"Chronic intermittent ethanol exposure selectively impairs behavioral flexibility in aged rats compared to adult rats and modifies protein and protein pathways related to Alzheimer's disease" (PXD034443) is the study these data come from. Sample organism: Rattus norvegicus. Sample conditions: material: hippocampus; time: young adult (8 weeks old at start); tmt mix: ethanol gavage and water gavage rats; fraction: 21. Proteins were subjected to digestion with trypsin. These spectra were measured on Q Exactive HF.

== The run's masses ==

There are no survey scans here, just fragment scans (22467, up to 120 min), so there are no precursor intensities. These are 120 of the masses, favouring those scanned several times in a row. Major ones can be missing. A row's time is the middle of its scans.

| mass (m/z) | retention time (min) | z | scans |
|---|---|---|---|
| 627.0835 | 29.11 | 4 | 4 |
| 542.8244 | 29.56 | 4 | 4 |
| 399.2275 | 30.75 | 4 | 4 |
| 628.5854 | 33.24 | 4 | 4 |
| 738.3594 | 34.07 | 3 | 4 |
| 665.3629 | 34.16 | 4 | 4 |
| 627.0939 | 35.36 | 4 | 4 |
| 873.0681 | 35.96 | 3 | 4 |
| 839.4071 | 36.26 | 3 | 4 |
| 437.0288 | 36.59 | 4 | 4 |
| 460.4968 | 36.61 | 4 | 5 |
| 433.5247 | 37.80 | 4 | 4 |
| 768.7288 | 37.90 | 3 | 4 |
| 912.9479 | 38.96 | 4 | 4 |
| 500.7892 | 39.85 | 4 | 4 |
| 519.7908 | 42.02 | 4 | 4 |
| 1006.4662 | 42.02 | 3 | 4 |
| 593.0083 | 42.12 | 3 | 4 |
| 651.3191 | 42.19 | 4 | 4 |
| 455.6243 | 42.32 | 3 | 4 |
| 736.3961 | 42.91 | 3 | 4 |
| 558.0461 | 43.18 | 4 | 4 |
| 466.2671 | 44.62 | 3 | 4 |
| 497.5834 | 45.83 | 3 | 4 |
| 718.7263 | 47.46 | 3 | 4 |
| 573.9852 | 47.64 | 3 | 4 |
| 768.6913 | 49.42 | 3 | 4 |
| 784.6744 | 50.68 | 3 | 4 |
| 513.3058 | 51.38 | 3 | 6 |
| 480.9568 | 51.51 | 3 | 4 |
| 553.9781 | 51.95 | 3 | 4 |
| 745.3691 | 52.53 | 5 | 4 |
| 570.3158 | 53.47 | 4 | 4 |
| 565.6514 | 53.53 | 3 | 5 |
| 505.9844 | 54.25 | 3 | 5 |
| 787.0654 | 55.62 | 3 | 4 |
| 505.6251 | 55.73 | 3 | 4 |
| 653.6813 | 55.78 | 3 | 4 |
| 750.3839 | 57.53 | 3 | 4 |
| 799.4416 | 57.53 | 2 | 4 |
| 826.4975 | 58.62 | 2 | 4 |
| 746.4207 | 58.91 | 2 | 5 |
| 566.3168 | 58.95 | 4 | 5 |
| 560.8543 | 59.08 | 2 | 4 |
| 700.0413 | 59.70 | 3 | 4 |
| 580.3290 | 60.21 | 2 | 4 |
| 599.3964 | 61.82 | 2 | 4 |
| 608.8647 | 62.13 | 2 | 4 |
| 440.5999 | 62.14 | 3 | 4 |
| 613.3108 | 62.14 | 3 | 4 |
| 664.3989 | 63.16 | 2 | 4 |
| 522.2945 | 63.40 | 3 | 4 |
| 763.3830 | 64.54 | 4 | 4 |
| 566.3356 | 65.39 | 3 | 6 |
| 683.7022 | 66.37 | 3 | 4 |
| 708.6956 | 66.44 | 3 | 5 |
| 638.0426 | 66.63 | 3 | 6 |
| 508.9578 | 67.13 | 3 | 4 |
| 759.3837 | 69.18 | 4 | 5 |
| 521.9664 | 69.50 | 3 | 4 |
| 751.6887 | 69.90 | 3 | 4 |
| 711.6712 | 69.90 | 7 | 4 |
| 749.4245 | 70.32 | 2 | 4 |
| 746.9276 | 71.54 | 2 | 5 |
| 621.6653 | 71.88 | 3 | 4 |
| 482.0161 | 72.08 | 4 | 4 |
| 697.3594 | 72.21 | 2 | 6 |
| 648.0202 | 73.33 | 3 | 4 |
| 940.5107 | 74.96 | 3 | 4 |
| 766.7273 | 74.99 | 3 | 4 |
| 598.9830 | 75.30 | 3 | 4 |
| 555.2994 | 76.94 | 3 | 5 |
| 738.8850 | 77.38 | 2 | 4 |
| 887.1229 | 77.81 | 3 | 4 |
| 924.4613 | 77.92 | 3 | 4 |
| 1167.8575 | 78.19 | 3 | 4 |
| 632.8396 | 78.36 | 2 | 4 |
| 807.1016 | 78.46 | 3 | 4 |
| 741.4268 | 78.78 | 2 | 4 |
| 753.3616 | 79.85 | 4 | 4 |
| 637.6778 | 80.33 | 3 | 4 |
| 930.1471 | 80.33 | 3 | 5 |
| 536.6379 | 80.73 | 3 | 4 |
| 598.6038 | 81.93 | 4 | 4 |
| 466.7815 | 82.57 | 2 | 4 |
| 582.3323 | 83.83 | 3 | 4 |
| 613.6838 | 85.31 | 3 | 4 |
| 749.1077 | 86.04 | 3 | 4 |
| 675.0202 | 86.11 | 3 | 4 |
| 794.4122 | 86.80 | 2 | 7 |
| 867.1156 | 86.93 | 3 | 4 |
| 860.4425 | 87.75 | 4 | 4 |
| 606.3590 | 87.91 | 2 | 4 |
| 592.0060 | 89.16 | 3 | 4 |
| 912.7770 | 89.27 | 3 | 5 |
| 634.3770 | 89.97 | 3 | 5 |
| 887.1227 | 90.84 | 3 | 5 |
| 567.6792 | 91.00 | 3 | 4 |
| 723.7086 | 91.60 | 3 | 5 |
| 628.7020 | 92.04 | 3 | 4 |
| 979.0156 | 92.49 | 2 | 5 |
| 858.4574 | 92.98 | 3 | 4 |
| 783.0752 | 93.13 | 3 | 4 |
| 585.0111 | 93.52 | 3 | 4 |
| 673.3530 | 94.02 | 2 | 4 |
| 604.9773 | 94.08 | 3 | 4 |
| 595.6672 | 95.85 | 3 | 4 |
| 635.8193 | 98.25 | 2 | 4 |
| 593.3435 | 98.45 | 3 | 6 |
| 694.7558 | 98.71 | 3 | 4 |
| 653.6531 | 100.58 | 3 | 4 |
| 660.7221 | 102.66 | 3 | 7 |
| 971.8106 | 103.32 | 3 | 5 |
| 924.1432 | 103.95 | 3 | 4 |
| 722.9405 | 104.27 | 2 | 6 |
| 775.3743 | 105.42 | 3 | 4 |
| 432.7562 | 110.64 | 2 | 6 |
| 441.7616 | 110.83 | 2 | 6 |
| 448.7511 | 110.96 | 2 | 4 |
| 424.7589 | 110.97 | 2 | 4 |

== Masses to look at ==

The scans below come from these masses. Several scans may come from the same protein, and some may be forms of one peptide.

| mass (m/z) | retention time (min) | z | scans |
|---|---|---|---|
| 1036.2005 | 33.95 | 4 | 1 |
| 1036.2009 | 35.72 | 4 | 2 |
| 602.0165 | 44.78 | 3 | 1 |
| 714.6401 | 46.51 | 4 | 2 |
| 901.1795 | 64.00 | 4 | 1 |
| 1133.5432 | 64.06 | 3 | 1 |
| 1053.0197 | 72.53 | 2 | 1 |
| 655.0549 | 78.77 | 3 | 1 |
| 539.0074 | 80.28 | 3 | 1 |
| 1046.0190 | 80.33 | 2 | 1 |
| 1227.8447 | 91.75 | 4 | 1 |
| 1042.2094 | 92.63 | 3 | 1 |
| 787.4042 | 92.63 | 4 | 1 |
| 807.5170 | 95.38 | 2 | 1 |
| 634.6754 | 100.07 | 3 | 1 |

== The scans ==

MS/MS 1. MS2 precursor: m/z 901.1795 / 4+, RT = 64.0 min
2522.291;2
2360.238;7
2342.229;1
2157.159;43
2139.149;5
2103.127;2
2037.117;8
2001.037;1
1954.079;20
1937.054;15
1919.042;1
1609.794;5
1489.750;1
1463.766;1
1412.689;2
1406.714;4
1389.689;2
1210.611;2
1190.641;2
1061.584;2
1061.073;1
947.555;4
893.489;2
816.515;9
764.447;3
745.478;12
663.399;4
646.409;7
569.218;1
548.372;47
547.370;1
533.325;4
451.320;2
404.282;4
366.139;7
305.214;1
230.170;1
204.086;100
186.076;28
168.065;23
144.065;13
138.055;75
Call: [TMTpro]-VELVAMNETDPK[TMTpro] plus an N-glycan near 1648 Da; its composition is open (prob. 0.90)
Marked peaks:
| m/z | ion |
|---|---|
| 451.320 | y1 |
| 548.372 | y2 |
| 663.399 | y3 |
| 764.447 | y4 |
| 893.489 | y5 |
| 404.282 | b1 |
| 533.325 | b2 |
| 646.409 | b3 |
| 745.478 | b4 |
| 816.515 | b5 |
| 947.555 | b6 |
| 1190.641 | b8 |
| 1406.714 | b10 |
| 1389.689 | b10-NH3 |
| 138.055 | oxonium HexNAc fragment |
| 144.065 | oxonium HexNAc fragment |
| 168.065 | oxonium HexNAc-2H2O |
| 186.076 | oxonium HexNAc-H2O |
| 204.086 | oxonium HexNAc |
| 366.139 | oxonium HexHexNAc |
| 1954.079 | Y0 |
| 2157.159 | Y1 |
| 2360.238 | Y2 |
| 2522.291 | Y3 |
| 305.214 | tag ion |

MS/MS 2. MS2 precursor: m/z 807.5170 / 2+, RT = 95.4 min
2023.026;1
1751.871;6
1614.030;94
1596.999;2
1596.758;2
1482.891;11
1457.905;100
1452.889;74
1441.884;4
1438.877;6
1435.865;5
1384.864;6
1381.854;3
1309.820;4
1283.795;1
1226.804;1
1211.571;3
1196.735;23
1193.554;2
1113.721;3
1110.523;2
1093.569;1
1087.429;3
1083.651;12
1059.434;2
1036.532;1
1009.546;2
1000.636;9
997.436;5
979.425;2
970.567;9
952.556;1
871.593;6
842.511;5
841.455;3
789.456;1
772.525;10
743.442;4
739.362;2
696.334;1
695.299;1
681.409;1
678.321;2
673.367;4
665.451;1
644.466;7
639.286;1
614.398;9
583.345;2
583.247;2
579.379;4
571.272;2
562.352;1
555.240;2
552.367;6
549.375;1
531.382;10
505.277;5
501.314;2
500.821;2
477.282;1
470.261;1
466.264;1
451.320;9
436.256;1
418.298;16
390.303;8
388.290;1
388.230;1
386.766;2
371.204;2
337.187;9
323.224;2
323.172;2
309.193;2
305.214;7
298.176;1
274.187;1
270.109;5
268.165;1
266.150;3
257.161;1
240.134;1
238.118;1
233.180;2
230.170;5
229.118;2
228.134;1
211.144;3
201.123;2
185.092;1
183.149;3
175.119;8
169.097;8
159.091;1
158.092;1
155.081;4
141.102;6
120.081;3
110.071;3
Call: [TMTpro]-ILLQVEILNVR (prob. 0.99)
Marked peaks:
| m/z | ion |
|---|---|
| 175.119 | y1 |
| 274.187 | y2 |
| 388.230 | y3 |
| 501.314 | y4 |
| 614.398 | y5 |
| 743.442 | y6 |
| 842.511 | y7 |
| 970.567 | y8 |
| 1083.651 | y9 |
| 1196.735 | y10 |
| 418.298 | b1 |
| 531.382 | b2 |
| 644.466 | b3 |
| 772.525 | b4 |
| 871.593 | b5 |
| 1000.636 | b6 |
| 1113.721 | b7 |
| 1226.804 | b8 |
| 158.092 | y1-NH3 |
| 257.161 | y2-NH3 |
| 371.204 | y3-NH3 |
| 952.556 | y8-H2O |
| 390.303 | a1 |
| 1614.030 | precursor |
| 470.261 | int. LQVE |
| 305.214 | tag ion |

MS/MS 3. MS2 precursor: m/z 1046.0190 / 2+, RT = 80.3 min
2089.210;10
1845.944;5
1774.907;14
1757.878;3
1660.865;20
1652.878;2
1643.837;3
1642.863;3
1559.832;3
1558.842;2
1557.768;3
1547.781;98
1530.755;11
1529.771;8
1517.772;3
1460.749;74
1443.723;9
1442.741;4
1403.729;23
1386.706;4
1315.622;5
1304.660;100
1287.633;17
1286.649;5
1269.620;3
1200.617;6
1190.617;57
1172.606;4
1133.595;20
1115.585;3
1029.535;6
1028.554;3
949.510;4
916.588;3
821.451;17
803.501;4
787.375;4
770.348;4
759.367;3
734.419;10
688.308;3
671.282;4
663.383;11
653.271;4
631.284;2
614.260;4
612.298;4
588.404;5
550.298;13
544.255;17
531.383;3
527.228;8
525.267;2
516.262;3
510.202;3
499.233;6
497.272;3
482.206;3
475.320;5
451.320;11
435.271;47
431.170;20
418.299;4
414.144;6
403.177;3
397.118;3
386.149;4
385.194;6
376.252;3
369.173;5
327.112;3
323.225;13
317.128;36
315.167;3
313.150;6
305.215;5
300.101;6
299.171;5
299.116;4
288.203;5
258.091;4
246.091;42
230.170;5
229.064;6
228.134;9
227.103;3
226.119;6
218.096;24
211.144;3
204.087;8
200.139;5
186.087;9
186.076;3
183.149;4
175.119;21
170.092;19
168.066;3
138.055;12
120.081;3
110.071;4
Call: NMANLSGVNGSPQSALDFIR (prob. 0.99)
Marked peaks:
| m/z | ion |
|---|---|
| 175.119 | y1 |
| 288.203 | y2 |
| 435.271 | y3 |
| 550.298 | y4 |
| 663.383 | y5 |
| 734.419 | y6 |
| 821.451 | y7 |
| 949.510 | y8 |
| 1133.595 | y10 |
| 1190.617 | y11 |
| 1304.660 | y12 |
| 1403.729 | y13 |
| 1460.749 | y14 |
| 1547.781 | y15 |
| 1660.865 | y16 |
| 1774.907 | y17 |
| 1845.944 | y18 |
| 246.091 | b2 |
| 317.128 | b3 |
| 431.170 | b4 |
| 544.255 | b5 |
| 631.284 | b6 |
| 688.308 | b7 |
| 787.375 | b8 |
| 1028.554 | y9-H2O |
| 1029.535 | y9-NH3 |
| 1115.585 | y10-H2O |
| 1172.606 | y11-H2O |
| 1286.649 | y12-H2O |
| 1287.633 | y12-NH3 |
| 1386.706 | y13-NH3 |
| 1442.741 | y14-H2O |
| 1443.723 | y14-NH3 |
| 1529.771 | y15-H2O |
| 1530.755 | y15-NH3 |
| 1642.863 | y16-H2O |
| 1643.837 | y16-NH3 |
| 1757.878 | y17-NH3 |
| 229.064 | b2-NH3 |
| 299.116 | b3-H2O |
| 300.101 | b3-NH3 |
| 414.144 | b4-NH3 |
| 527.228 | b5-NH3 |
| 614.260 | b6-NH3 |
| 671.282 | b7-NH3 |
| 770.348 | b8-NH3 |
| 218.096 | a2 |
| 403.177 | a4 |
| 516.262 | a5 |
| 186.087 | int. AN |
| 200.139 | int. NL-CO |
| 226.119 | int. PQ |
| 228.134 | int. NL |
| 299.171 | int. ANL |
| 313.150 | int. SPQ |
| 315.167 | int. NLS |
| 497.272 | int. PQSAL |
| 612.298 | int. PQSALD |
| 120.081 | imm. F |

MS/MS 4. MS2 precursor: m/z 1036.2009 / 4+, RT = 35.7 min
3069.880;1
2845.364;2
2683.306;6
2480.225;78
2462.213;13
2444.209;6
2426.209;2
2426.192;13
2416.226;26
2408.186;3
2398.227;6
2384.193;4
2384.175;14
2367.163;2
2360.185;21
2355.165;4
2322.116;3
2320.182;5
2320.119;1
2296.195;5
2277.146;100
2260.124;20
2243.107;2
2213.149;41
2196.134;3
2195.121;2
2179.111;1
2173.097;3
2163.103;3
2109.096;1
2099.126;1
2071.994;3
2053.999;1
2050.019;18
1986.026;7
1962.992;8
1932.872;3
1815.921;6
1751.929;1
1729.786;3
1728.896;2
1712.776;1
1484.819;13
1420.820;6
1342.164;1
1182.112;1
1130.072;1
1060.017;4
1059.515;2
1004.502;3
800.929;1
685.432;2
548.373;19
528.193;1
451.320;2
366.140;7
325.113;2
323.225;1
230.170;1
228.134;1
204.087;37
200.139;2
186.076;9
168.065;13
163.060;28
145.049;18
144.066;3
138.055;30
Call: [TMTpro]-N[Glycan:HexNAc2Hex9]LSFSEDGYQM[Oxidation]HPK[TMTpro] (prob. 0.90)
Marked peaks:
| m/z | ion |
|---|---|
| 451.320 | y1 |
| 548.373 | y2 |
| 685.432 | y3 |
| 1729.786 | b12 |
| 1712.776 | b12-NH3 |
| 138.055 | oxonium HexNAc fragment |
| 144.066 | oxonium HexNAc fragment |
| 168.065 | oxonium HexNAc-2H2O |
| 186.076 | oxonium HexNAc-H2O |
| 204.087 | oxonium HexNAc |
| 366.140 | oxonium HexHexNAc |
| 528.193 | oxonium Hex2HexNAc |
| 1342.164 | Y2++ |
| 2277.146 | Y0 |
| 2480.225 | Y1 |
| 2683.306 | Y2 |
| 2845.364 | Y3 |

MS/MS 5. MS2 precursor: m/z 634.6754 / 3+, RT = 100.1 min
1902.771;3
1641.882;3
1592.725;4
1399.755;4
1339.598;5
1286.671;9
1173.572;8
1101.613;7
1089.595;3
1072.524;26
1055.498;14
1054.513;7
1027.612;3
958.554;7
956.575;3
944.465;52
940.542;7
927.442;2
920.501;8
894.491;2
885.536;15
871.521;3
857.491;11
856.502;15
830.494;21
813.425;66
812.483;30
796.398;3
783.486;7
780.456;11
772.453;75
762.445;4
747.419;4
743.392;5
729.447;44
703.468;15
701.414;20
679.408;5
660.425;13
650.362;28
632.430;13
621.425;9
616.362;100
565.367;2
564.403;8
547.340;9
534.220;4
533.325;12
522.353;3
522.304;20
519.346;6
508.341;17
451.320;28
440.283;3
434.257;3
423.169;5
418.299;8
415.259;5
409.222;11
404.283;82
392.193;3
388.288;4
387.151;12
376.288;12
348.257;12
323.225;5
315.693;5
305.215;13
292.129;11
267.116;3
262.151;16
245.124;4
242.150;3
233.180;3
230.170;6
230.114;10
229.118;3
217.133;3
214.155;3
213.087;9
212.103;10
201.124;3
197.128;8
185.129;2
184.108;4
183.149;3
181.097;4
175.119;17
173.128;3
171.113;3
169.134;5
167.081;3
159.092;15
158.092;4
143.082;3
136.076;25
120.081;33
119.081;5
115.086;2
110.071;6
Call: [TMTpro]-VPDLTQMYQLFSR (prob. 0.99)
Marked peaks:
| m/z | ion |
|---|---|
| 175.119 | y1 |
| 262.151 | y2 |
| 409.222 | y3 |
| 522.304 | y4 |
| 650.362 | y5 |
| 813.425 | y6 |
| 944.465 | y7 |
| 1072.524 | y8 |
| 1173.572 | y9 |
| 404.283 | b1 |
| 616.362 | b3 |
| 729.447 | b4 |
| 830.494 | b5 |
| 958.554 | b6 |
| 1089.595 | b7 |
| 158.092 | y1-NH3 |
| 245.124 | y2-NH3 |
| 392.193 | y3-NH3 |
| 796.398 | y6-NH3 |
| 927.442 | y7-NH3 |
| 1054.513 | y8-H2O |
| 1055.498 | y8-NH3 |
| 812.483 | b5-H2O |
| 940.542 | b6-H2O |
| 376.288 | a1 |
| 201.124 | int. DL-CO |
| 212.103 | int. TQ-H2O |
| 213.087 | int. PD |
| 214.155 | int. QL-CO |
| 229.118 | int. DL |
| 230.114 | int. TQ |
| 242.150 | int. QL |
| 292.129 | int. YQ |
| 423.169 | int. QMY |
| 120.081 | imm. F |
| 136.076 | imm. Y |
| 305.215 | tag ion |

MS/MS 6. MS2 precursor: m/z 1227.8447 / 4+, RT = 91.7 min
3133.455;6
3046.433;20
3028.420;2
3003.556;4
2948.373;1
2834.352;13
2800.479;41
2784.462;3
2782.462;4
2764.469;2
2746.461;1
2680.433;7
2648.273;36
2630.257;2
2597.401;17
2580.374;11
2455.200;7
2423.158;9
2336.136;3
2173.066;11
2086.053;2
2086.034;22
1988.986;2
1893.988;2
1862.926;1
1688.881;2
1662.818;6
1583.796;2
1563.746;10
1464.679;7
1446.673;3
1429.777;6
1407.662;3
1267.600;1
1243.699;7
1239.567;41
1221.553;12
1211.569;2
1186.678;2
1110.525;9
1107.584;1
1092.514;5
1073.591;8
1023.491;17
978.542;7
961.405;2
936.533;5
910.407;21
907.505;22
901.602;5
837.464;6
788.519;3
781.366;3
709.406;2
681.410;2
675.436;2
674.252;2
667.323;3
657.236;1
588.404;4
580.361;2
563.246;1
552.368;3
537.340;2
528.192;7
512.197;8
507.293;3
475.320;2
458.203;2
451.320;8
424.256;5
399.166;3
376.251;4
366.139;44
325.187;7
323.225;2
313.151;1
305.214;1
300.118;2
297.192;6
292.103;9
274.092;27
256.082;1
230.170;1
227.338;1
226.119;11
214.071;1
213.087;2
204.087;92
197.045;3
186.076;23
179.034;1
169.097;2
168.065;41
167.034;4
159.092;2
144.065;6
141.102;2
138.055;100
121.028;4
Call: [TMTpro]-AMC[Carbamidomethyl]GGELSEPAGVVLSPDWPQSYSPGQDC[Carbamidomethyl]VWGLHVQEEK[TMTpro] (prob. 0.99)
Marked peaks:
| m/z | ion |
|---|---|
| 451.320 | y1 |
| 580.361 | y2 |
| 709.406 | y3 |
| 837.464 | y4 |
| 936.533 | y5 |
| 1073.591 | y6 |
| 1186.678 | y7 |
| 1243.699 | y8 |
| 1429.777 | y9 |
| 1688.881 | y11 |
| 1988.986 | y14 |
| 2086.034 | y15 |
| 2173.066 | y16 |
| 2336.136 | y17 |
| 2423.158 | y18 |
| 2648.273 | y20 |
| 2834.352 | y21 |
| 3046.433 | y23 |
| 3133.455 | y24 |
| 376.251 | b1 |
| 507.293 | b2 |
| 667.323 | b3 |
| 781.366 | b5 |
| 910.407 | b6 |
| 1023.491 | b7 |
| 1110.525 | b8 |
| 1239.567 | b9 |
| 1407.662 | b11 |
| 1464.679 | b12 |
| 1563.746 | b13 |
| 1662.818 | b14 |
| 1862.926 | b16 |
| 1267.600 | y19-NH3++ |
| 2630.257 | y20-H2O |
| 3028.420 | y23-H2O |
| 1092.514 | b8-H2O |
| 1221.553 | b9-H2O |
| 1446.673 | b12-H2O |
| 1211.569 | a9 |
| 226.119 | int. PAG |
| 300.118 | int. SPD |
| 313.151 | int. PQS |
| 325.187 | int. PAGV |
| 399.166 | int. PDW |
| 424.256 | int. PAGVV |
| 537.340 | int. PAGVVL |
| 563.246 | int. PQSYS |
| 159.092 | imm. W |
| 305.214 | tag ion |

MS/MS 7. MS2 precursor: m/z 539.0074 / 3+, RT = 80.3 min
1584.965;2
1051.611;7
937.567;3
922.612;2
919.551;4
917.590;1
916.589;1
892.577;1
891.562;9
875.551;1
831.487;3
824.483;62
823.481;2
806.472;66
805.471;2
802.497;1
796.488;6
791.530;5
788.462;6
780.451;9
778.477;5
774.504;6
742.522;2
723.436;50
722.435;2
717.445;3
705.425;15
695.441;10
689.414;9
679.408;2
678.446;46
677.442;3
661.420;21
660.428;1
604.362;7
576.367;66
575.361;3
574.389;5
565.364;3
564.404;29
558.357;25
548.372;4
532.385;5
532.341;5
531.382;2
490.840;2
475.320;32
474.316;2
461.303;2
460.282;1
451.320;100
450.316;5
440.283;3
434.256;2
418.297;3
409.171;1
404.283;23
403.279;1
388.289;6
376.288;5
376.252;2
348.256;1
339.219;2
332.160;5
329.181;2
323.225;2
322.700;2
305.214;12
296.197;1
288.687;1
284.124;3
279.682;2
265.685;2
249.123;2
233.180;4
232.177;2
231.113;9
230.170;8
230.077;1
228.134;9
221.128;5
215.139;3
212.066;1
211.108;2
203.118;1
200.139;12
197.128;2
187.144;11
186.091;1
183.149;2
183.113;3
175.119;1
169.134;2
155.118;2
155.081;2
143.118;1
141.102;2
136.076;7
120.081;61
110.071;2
Call: [TMTpro]-VATFTINIK[TMTpro] (prob. 0.99)
Marked peaks:
| m/z | ion |
|---|---|
| 451.320 | y1 |
| 564.404 | y2 |
| 678.446 | y3 |
| 791.530 | y4 |
| 892.577 | y5 |
| 404.283 | b1 |
| 475.320 | b2 |
| 576.367 | b3 |
| 723.436 | b4 |
| 824.483 | b5 |
| 937.567 | b6 |
| 1051.611 | b7 |
| 661.420 | y3-NH3 |
| 774.504 | y4-NH3 |
| 875.551 | y5-NH3 |
| 558.357 | b3-H2O |
| 705.425 | b4-H2O |
| 806.472 | b5-H2O |
| 919.551 | b6-H2O |
| 376.288 | a1 |
| 548.372 | a3 |
| 695.441 | a4 |
| 796.488 | a5 |
| 187.144 | int. TI-CO |
| 197.128 | int. TI-H2O |
| 200.139 | int. IN-CO |
| 215.139 | int. TI |
| 221.128 | int. TF-CO |
| 228.134 | int. IN |
| 231.113 | int. TF-H2O |
| 249.123 | int. TF |
| 329.181 | int. TIN |
| 120.081 | imm. F |
| 305.214 | tag ion |

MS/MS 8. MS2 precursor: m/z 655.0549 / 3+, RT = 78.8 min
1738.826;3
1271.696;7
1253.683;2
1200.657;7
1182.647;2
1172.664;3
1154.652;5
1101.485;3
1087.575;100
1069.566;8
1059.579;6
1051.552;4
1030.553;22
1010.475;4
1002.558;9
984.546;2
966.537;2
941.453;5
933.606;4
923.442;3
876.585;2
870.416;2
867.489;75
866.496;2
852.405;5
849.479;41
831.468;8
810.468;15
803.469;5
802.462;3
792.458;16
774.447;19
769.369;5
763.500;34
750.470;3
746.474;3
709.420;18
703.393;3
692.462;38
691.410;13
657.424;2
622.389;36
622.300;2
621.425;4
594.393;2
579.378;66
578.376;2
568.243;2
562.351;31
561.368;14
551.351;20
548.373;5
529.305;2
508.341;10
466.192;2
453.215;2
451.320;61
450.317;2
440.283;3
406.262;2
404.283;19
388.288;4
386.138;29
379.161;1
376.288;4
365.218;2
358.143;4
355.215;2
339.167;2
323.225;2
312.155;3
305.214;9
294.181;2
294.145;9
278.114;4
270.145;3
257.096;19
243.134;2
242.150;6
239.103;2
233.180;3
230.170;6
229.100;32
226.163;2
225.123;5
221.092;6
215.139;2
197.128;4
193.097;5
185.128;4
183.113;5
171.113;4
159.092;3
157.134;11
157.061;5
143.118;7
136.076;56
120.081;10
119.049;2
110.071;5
Call: [TMTpro]-VFASTGYGIAIQK[TMTpro] (prob. 0.99)
Marked peaks:
| m/z | ion |
|---|---|
| 451.320 | y1 |
| 226.163 | y1++ |
| 579.378 | y2 |
| 692.462 | y3 |
| 763.500 | y4 |
| 876.585 | y5 |
| 933.606 | y6 |
| 404.283 | b1 |
| 551.351 | b2 |
| 622.389 | b3 |
| 709.420 | b4 |
| 810.468 | b5 |
| 867.489 | b6 |
| 1030.553 | b7 |
| 1087.575 | b8 |
| 1200.657 | b9 |
| 1271.696 | b10 |
| 561.368 | y2-H2O |
| 562.351 | y2-NH3 |
| 746.474 | y4-NH3 |
| 691.410 | b4-H2O |
| 792.458 | b5-H2O |
| 849.479 | b6-H2O |
| 1069.566 | b8-H2O |
| 1182.647 | b9-H2O |
| 1253.683 | b10-H2O |
| 376.288 | a1 |
| 594.393 | a3 |
| 1002.558 | a7 |
| 1059.579 | a8 |
| 1172.664 | a9 |
| 143.118 | int. GI-CO |
| 157.134 | int. IA-CO |
| 171.113 | int. GI |
| 185.128 | int. IA |
| 193.097 | int. GY-CO |
| 221.092 | int. GY |
| 242.150 | int. IQ |
| 278.114 | int. GYG |
| 379.161 | int. TGYG |
| 120.081 | imm. F |
| 136.076 | imm. Y |
| 305.214 | tag ion |

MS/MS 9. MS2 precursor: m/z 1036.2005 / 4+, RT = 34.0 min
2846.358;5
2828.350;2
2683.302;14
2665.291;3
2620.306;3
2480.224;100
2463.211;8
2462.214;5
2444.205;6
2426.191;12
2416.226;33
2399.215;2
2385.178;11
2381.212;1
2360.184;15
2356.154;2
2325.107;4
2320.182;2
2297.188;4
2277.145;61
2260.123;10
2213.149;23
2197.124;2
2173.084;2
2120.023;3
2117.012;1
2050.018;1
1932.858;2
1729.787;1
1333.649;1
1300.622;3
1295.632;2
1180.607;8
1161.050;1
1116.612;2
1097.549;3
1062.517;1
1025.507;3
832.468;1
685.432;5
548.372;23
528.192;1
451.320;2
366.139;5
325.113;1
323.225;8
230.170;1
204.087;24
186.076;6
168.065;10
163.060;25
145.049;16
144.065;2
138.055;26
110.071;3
Call: [TMTpro]-N[Glycan:HexNAc2Hex9]LSFSEDGYQM[Oxidation]HPK[TMTpro] (prob. 0.90)
Marked peaks:
| m/z | ion |
|---|---|
| 451.320 | y1 |
| 548.372 | y2 |
| 685.432 | y3 |
| 832.468 | y4 |
| 1180.607 | y7 |
| 1295.632 | y8 |
| 1097.549 | b7 |
| 1729.787 | b12 |
| 1116.612 | y7-CH4SO |
| 138.055 | oxonium HexNAc fragment |
| 144.065 | oxonium HexNAc fragment |
| 168.065 | oxonium HexNAc-2H2O |
| 186.076 | oxonium HexNAc-H2O |
| 204.087 | oxonium HexNAc |
| 366.139 | oxonium HexHexNAc |
| 528.192 | oxonium Hex2HexNAc |
| 2277.145 | Y0 |
| 2480.224 | Y1 |
| 2683.302 | Y2 |
| 110.071 | imm. H |

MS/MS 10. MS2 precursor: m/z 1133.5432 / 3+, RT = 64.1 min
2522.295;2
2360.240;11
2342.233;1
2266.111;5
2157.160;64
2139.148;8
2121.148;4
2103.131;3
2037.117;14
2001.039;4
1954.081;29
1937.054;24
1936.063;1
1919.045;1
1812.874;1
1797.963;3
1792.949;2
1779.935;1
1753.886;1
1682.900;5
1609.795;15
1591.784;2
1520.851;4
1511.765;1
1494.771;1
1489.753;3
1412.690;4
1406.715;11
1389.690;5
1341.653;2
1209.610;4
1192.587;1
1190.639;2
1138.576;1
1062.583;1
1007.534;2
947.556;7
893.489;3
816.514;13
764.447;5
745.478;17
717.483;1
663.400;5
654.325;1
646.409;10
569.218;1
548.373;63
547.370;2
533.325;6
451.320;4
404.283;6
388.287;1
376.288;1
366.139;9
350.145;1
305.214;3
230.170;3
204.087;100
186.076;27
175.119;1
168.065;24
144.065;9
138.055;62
Call: [TMTpro]-VELVAMNETDPK[TMTpro] plus an N-glycan near 1445 Da; its composition is open (prob. 0.90)
Marked peaks:
| m/z | ion |
|---|---|
| 451.320 | y1 |
| 548.373 | y2 |
| 663.400 | y3 |
| 764.447 | y4 |
| 893.489 | y5 |
| 1007.534 | y6 |
| 1138.576 | y7 |
| 1209.610 | y8 |
| 404.283 | b1 |
| 533.325 | b2 |
| 646.409 | b3 |
| 745.478 | b4 |
| 816.514 | b5 |
| 947.556 | b6 |
| 1190.639 | b8 |
| 1406.715 | b10 |
| 1192.587 | y8-NH3 |
| 1389.690 | b10-NH3 |
| 376.288 | a1 |
| 717.483 | a4 |
| 138.055 | oxonium HexNAc fragment |
| 144.065 | oxonium HexNAc fragment |
| 168.065 | oxonium HexNAc-2H2O |
| 186.076 | oxonium HexNAc-H2O |
| 204.087 | oxonium HexNAc |
| 366.139 | oxonium HexHexNAc |
| 1954.081 | Y0 |
| 2157.160 | Y1 |
| 2360.240 | Y2 |
| 2522.295 | Y3 |
| 305.214 | tag ion |

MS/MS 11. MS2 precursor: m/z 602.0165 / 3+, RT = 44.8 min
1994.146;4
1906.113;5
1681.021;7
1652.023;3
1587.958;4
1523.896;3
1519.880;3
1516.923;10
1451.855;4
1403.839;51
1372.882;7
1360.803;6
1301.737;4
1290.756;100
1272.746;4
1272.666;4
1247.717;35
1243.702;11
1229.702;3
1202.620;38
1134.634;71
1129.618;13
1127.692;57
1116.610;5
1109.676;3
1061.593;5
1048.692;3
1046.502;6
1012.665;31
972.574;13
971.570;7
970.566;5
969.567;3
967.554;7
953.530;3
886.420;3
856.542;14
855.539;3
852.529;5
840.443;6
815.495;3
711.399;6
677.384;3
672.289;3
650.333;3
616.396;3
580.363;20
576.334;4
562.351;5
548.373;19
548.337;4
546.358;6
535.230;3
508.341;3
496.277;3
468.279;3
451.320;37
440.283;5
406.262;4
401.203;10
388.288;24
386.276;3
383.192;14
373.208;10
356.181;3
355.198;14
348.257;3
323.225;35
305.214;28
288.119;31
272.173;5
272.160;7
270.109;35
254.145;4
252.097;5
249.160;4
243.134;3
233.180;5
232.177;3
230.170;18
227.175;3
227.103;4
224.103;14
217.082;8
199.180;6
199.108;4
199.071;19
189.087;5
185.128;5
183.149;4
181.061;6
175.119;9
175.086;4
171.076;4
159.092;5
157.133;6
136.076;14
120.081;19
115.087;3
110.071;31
Call: ESALLYDK[TMTpro]EK[TMTpro] (prob. 0.99)
Marked peaks:
| m/z | ion |
|---|---|
| 451.320 | y1 |
| 580.363 | y2 |
| 1012.665 | y3 |
| 1127.692 | y4 |
| 1290.756 | y5 |
| 1403.839 | y6 |
| 1516.923 | y7 |
| 1587.958 | y8 |
| 217.082 | b2 |
| 288.119 | b3 |
| 401.203 | b4 |
| 562.351 | y2-H2O |
| 1109.676 | y4-H2O |
| 1272.746 | y5-H2O |
| 199.071 | b2-H2O |
| 270.109 | b3-H2O |
| 383.192 | b4-H2O |
| 496.277 | b5-H2O |
| 189.087 | a2 |
| 373.208 | a4 |
| 157.133 | int. AL-CO |
| 185.128 | int. AL |
| 199.180 | int. LL-CO |
| 227.175 | int. LL |
| 272.160 | int. SAL |
| 548.337 | int. DK[TMTpro] |
| 677.384 | int. DK[TMTpro]E |
| 711.399 | int. YDK[TMTpro] |
| 840.443 | int. YDK[TMTpro]E |
| 136.076 | imm. Y |
| 305.214 | tag ion |

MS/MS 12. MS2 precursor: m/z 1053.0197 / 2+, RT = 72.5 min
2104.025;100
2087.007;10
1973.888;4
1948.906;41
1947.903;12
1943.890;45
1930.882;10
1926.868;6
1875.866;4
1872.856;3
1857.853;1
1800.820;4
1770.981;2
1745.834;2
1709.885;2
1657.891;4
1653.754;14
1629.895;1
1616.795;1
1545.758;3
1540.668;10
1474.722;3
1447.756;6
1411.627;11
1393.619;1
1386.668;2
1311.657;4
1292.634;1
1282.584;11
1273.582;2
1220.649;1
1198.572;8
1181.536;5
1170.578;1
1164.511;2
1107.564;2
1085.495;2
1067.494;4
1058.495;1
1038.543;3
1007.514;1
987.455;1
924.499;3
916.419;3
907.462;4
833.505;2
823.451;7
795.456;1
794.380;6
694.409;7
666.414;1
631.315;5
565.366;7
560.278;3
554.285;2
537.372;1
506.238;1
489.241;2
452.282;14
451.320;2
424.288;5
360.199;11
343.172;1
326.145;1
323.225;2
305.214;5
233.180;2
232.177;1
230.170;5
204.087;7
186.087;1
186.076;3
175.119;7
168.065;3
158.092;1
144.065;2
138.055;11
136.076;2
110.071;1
Call: [TMTpro]-FLEETNC[Carbamidomethyl]LYAAEGQR (prob. 0.99)
Marked peaks:
| m/z | ion |
|---|---|
| 175.119 | y1 |
| 360.199 | y3 |
| 489.241 | y4 |
| 560.278 | y5 |
| 631.315 | y6 |
| 794.380 | y7 |
| 907.462 | y8 |
| 1067.494 | y9 |
| 1181.536 | y10 |
| 1282.584 | y11 |
| 1411.627 | y12 |
| 1540.668 | y13 |
| 1653.754 | y14 |
| 452.282 | b1 |
| 565.366 | b2 |
| 694.409 | b3 |
| 823.451 | b4 |
| 924.499 | b5 |
| 1038.543 | b6 |
| 1198.572 | b7 |
| 1311.657 | b8 |
| 1474.722 | b9 |
| 1545.758 | b10 |
| 1616.795 | b11 |
| 1745.834 | b12 |
| 158.092 | y1-NH3 |
| 343.172 | y3-NH3 |
| 1164.511 | y10-NH3 |
| 1393.619 | y12-H2O |
| 424.288 | a1 |
| 537.372 | a2 |
| 666.414 | a3 |
| 795.456 | a4 |
| 1170.578 | a7 |
| 136.076 | imm. Y |
| 305.214 | tag ion |

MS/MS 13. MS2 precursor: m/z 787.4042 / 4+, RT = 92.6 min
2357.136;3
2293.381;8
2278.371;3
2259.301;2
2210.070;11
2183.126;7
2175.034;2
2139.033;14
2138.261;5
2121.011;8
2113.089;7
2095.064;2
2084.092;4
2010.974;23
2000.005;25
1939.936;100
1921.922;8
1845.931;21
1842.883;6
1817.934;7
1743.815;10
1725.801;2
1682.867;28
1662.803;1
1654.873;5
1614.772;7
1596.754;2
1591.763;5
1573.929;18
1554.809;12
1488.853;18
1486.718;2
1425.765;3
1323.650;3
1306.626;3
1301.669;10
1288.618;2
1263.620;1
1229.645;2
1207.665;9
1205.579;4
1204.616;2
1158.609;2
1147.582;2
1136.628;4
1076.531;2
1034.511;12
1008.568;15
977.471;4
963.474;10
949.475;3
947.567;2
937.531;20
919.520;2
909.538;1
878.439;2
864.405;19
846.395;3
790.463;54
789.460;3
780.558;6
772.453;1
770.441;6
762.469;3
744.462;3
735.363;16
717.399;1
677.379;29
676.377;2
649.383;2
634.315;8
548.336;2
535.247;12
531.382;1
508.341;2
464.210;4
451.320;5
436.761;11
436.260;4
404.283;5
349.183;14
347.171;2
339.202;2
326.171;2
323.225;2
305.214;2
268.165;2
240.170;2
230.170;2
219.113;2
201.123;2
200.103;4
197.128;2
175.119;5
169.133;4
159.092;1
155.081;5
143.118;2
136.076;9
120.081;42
Call: [TMTpro]-VSGELFAQAPVEQYPGIAVETVADSSR and a sodium ion in place of a proton (+21.982 Da), position not fixed by the fragments (prob. 0.90)
Marked peaks:
| m/z | ion |
|---|---|
| 175.119 | y1 |
| 349.183 | y3 |
| 464.210 | y4 |
| 535.247 | y5 |
| 634.315 | y6 |
| 735.363 | y7 |
| 864.405 | y8 |
| 963.474 | y9 |
| 1034.511 | y10 |
| 1204.616 | y12 |
| 1301.669 | y13 |
| 1743.815 | y16 |
| 1842.883 | y17 |
| 1939.936 | y18 |
| 2010.974 | y19 |
| 2139.033 | y20 |
| 2210.070 | y21 |
| 2357.136 | y22 |
| 404.283 | b1 |
| 548.336 | b3 |
| 677.379 | b4 |
| 790.463 | b5 |
| 937.531 | b6 |
| 1008.568 | b7 |
| 1136.628 | b8 |
| 1207.665 | b9 |
| 1554.809 | b12 |
| 1682.867 | b13 |
| 1845.931 | b14 |
| 2000.005 | b16 |
| 2113.089 | b17 |
| 846.395 | y8-H2O |
| 1725.801 | y16-H2O |
| 1921.922 | y18-H2O |
| 2121.011 | y20-H2O |
| 772.453 | b5-H2O |
| 919.520 | b6-H2O |
| 2095.064 | b17-H2O |
| 649.383 | a4 |
| 762.469 | a5 |
| 909.538 | a6 |
| 1654.873 | a13 |
| 1817.934 | a14 |
| 155.081 | int. PG |
| 169.133 | int. PV-CO |
| 197.128 | int. PV |
| 200.103 | int. AQ |
| 201.123 | int. TV |
| 219.113 | int. FA |
| 268.165 | int. APV |
| 339.202 | int. PGIA |
| 347.171 | int. FAQ |
| 120.081 | imm. F |
| 136.076 | imm. Y |
| 305.214 | tag ion |

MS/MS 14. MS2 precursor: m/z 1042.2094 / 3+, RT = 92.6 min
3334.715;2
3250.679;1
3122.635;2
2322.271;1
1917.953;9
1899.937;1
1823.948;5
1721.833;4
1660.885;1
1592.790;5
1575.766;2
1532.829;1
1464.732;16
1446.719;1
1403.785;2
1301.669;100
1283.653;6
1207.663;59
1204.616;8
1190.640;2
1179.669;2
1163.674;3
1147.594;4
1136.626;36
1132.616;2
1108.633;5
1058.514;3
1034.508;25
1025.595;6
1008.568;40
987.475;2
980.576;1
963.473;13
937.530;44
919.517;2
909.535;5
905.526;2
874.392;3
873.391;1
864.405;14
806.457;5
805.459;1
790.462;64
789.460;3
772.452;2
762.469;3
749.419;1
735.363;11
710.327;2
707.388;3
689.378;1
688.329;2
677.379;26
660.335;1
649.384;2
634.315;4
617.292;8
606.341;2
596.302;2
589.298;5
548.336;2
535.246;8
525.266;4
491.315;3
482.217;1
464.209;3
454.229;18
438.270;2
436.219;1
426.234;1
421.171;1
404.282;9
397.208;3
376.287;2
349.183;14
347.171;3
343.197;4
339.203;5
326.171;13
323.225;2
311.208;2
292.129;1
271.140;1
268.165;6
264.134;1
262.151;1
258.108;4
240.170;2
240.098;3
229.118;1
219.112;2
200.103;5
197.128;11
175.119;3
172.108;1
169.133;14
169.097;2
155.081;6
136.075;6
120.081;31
Against scan 13, this peptide measures about 21.98 Da lighter. Recurring here: that scan's y5, y6, y7, y8, y9, y10, y12 and y13. Moved by the same mass: that scan's b12 to 1532.829, b13 to 1660.885, b14 to 1823.948, y16 to 1721.833, y18 to 1917.953.
Call: [TMTpro]-VSGELFAQAPVEQYPGIAVETVADSSR (prob. 0.99)
Marked peaks:
| m/z | ion |
|---|---|
| 175.119 | y1 |
| 262.151 | y2 |
| 349.183 | y3 |
| 464.209 | y4 |
| 535.246 | y5 |
| 634.315 | y6 |
| 735.363 | y7 |
| 864.405 | y8 |
| 963.473 | y9 |
| 1034.508 | y10 |
| 1147.594 | y11 |
| 1204.616 | y12 |
| 1301.669 | y13 |
| 1464.732 | y14 |
| 1592.790 | y15 |
| 1721.833 | y16 |
| 1917.953 | y18 |
| 404.282 | b1 |
| 491.315 | b2 |
| 548.336 | b3 |
| 677.379 | b4 |
| 790.462 | b5 |
| 937.530 | b6 |
| 1008.568 | b7 |
| 1136.626 | b8 |
| 1207.663 | b9 |
| 1403.785 | b11 |
| 1532.829 | b12 |
| 1660.885 | b13 |
| 1823.948 | b14 |
| 617.292 | y6-NH3 |
| 1283.653 | y13-H2O |
| 1446.719 | y14-H2O |
| 1575.766 | y15-NH3 |
| 1899.937 | y18-H2O |
| 772.452 | b5-H2O |
| 919.517 | b6-H2O |
| 1190.640 | b9-NH3 |
| 376.287 | a1 |
| 649.384 | a4 |
| 762.469 | a5 |
| 909.535 | a6 |
| 980.576 | a7 |
| 1108.633 | a8 |
| 1179.669 | a9 |
| 155.081 | int. PG |
| 169.097 | int. AP |
| 169.133 | int. PV-CO |
| 172.108 | int. AQ-CO |
| 197.128 | int. PV |
| 200.103 | int. AQ |
| 219.112 | int. FA |
| 229.118 | int. VE |
| 240.098 | int. EQ-H2O |
| 258.108 | int. EQ |
| 264.134 | int. QY-CO |
| 268.165 | int. APV |
| 271.140 | int. AQA |
| 292.129 | int. QY |
| 326.171 | int. PVE |
| 339.203 | int. PGIA |
| 347.171 | int. FAQ |
| 397.208 | int. APVE |
| 421.171 | int. EQY |
| 438.270 | int. PGIAV |
| 454.229 | int. PVEQ |
| 120.081 | imm. F |
| 136.075 | imm. Y |

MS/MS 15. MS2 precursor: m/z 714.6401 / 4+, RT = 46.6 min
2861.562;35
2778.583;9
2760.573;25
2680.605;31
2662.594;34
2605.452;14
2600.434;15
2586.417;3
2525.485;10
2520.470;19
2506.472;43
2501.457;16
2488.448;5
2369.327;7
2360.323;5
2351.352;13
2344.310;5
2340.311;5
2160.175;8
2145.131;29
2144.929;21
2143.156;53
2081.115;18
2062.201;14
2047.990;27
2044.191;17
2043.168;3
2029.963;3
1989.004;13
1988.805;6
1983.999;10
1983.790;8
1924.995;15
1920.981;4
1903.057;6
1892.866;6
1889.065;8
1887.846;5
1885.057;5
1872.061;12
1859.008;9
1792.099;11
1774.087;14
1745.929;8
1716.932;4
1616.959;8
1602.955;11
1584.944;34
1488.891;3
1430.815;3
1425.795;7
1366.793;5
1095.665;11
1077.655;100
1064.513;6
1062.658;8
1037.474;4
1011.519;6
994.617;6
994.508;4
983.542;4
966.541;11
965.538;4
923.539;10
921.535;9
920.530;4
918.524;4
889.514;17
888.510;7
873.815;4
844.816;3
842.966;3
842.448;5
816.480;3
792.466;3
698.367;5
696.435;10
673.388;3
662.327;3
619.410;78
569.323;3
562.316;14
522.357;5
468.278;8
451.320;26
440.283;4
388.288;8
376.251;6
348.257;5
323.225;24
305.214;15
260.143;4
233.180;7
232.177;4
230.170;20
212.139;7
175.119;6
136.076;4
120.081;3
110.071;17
Call: no confident match

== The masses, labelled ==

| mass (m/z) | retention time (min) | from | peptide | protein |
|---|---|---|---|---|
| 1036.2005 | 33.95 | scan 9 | [TMTpro]-N[Glycan:HexNAc2Hex9]LSFSEDGYQM[Oxidation]HPK[TMTpro] | Grin2b |
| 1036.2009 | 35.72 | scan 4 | [TMTpro]-N[Glycan:HexNAc2Hex9]LSFSEDGYQM[Oxidation]HPK[TMTpro] | Grin2b |
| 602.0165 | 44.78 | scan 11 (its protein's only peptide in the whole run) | ESALLYDK[TMTpro]EK[TMTpro] | Erap1 (rests on one peptide) |
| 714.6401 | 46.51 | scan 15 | no label | - |
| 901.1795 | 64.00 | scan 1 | [TMTpro]-VELVAMNETDPK[TMTpro], glycosylated (about 1648 Da of glycan, composition uncertain) | Grin2b |
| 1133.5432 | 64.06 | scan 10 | [TMTpro]-VELVAMNETDPK[TMTpro] carrying about 1445 Da of N-glycan of unsettled composition | Grin2b |
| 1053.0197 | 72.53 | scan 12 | [TMTpro]-FLEETNC[Carbamidomethyl]LYAAEGQR | Cul4a |
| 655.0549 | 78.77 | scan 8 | [TMTpro]-VFASTGYGIAIQK[TMTpro] | Grin2b |
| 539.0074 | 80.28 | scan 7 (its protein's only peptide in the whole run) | [TMTpro]-VATFTINIK[TMTpro] | Trappc9 (rests on one peptide) |
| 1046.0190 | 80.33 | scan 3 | NMANLSGVNGSPQSALDFIR | Grin2b |
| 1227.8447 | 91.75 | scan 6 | [TMTpro]-AMC[Carbamidomethyl]GGELSEPAGVVLSPDWPQSYSPGQDC[Carbamidomethyl]VWGLHVQEEK[TMTpro] | Sez6l2 |
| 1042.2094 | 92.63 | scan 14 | [TMTpro]-VSGELFAQAPVEQYPGIAVETVADSSR | Necap1 |
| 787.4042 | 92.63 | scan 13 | [TMTpro]-VSGELFAQAPVEQYPGIAVETVADSSR with a sodium ion in place of a proton (+21.982 Da); the site is not settled | Necap1 |
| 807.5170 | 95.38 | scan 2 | [TMTpro]-ILLQVEILNVR | Sez6l2 |
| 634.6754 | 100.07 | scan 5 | [TMTpro]-VPDLTQMYQLFSR | Cul4a |

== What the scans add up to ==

- Scans 1, 3, 4, 8, 9 and 10: 4 peptides of Glutamate receptor ionotropic, NMDA 2B (Grin2b, Q00960). These scans cover residues 68-79, 348-361, 756-768 and 907-926 of its 1482 residues.
- Scans 2 and 6: 2 peptides of Seizure 6-like protein 2 (Sez6l2, A6I9J3). These scans cover residues 525-563 and 565-575 of its 923 residues.
- Scans 5 and 12: 2 peptides of Cullin-4A (Cul4a, B2RYJ3). These scans cover residues 235-249 and 316-328 of its 759 residues.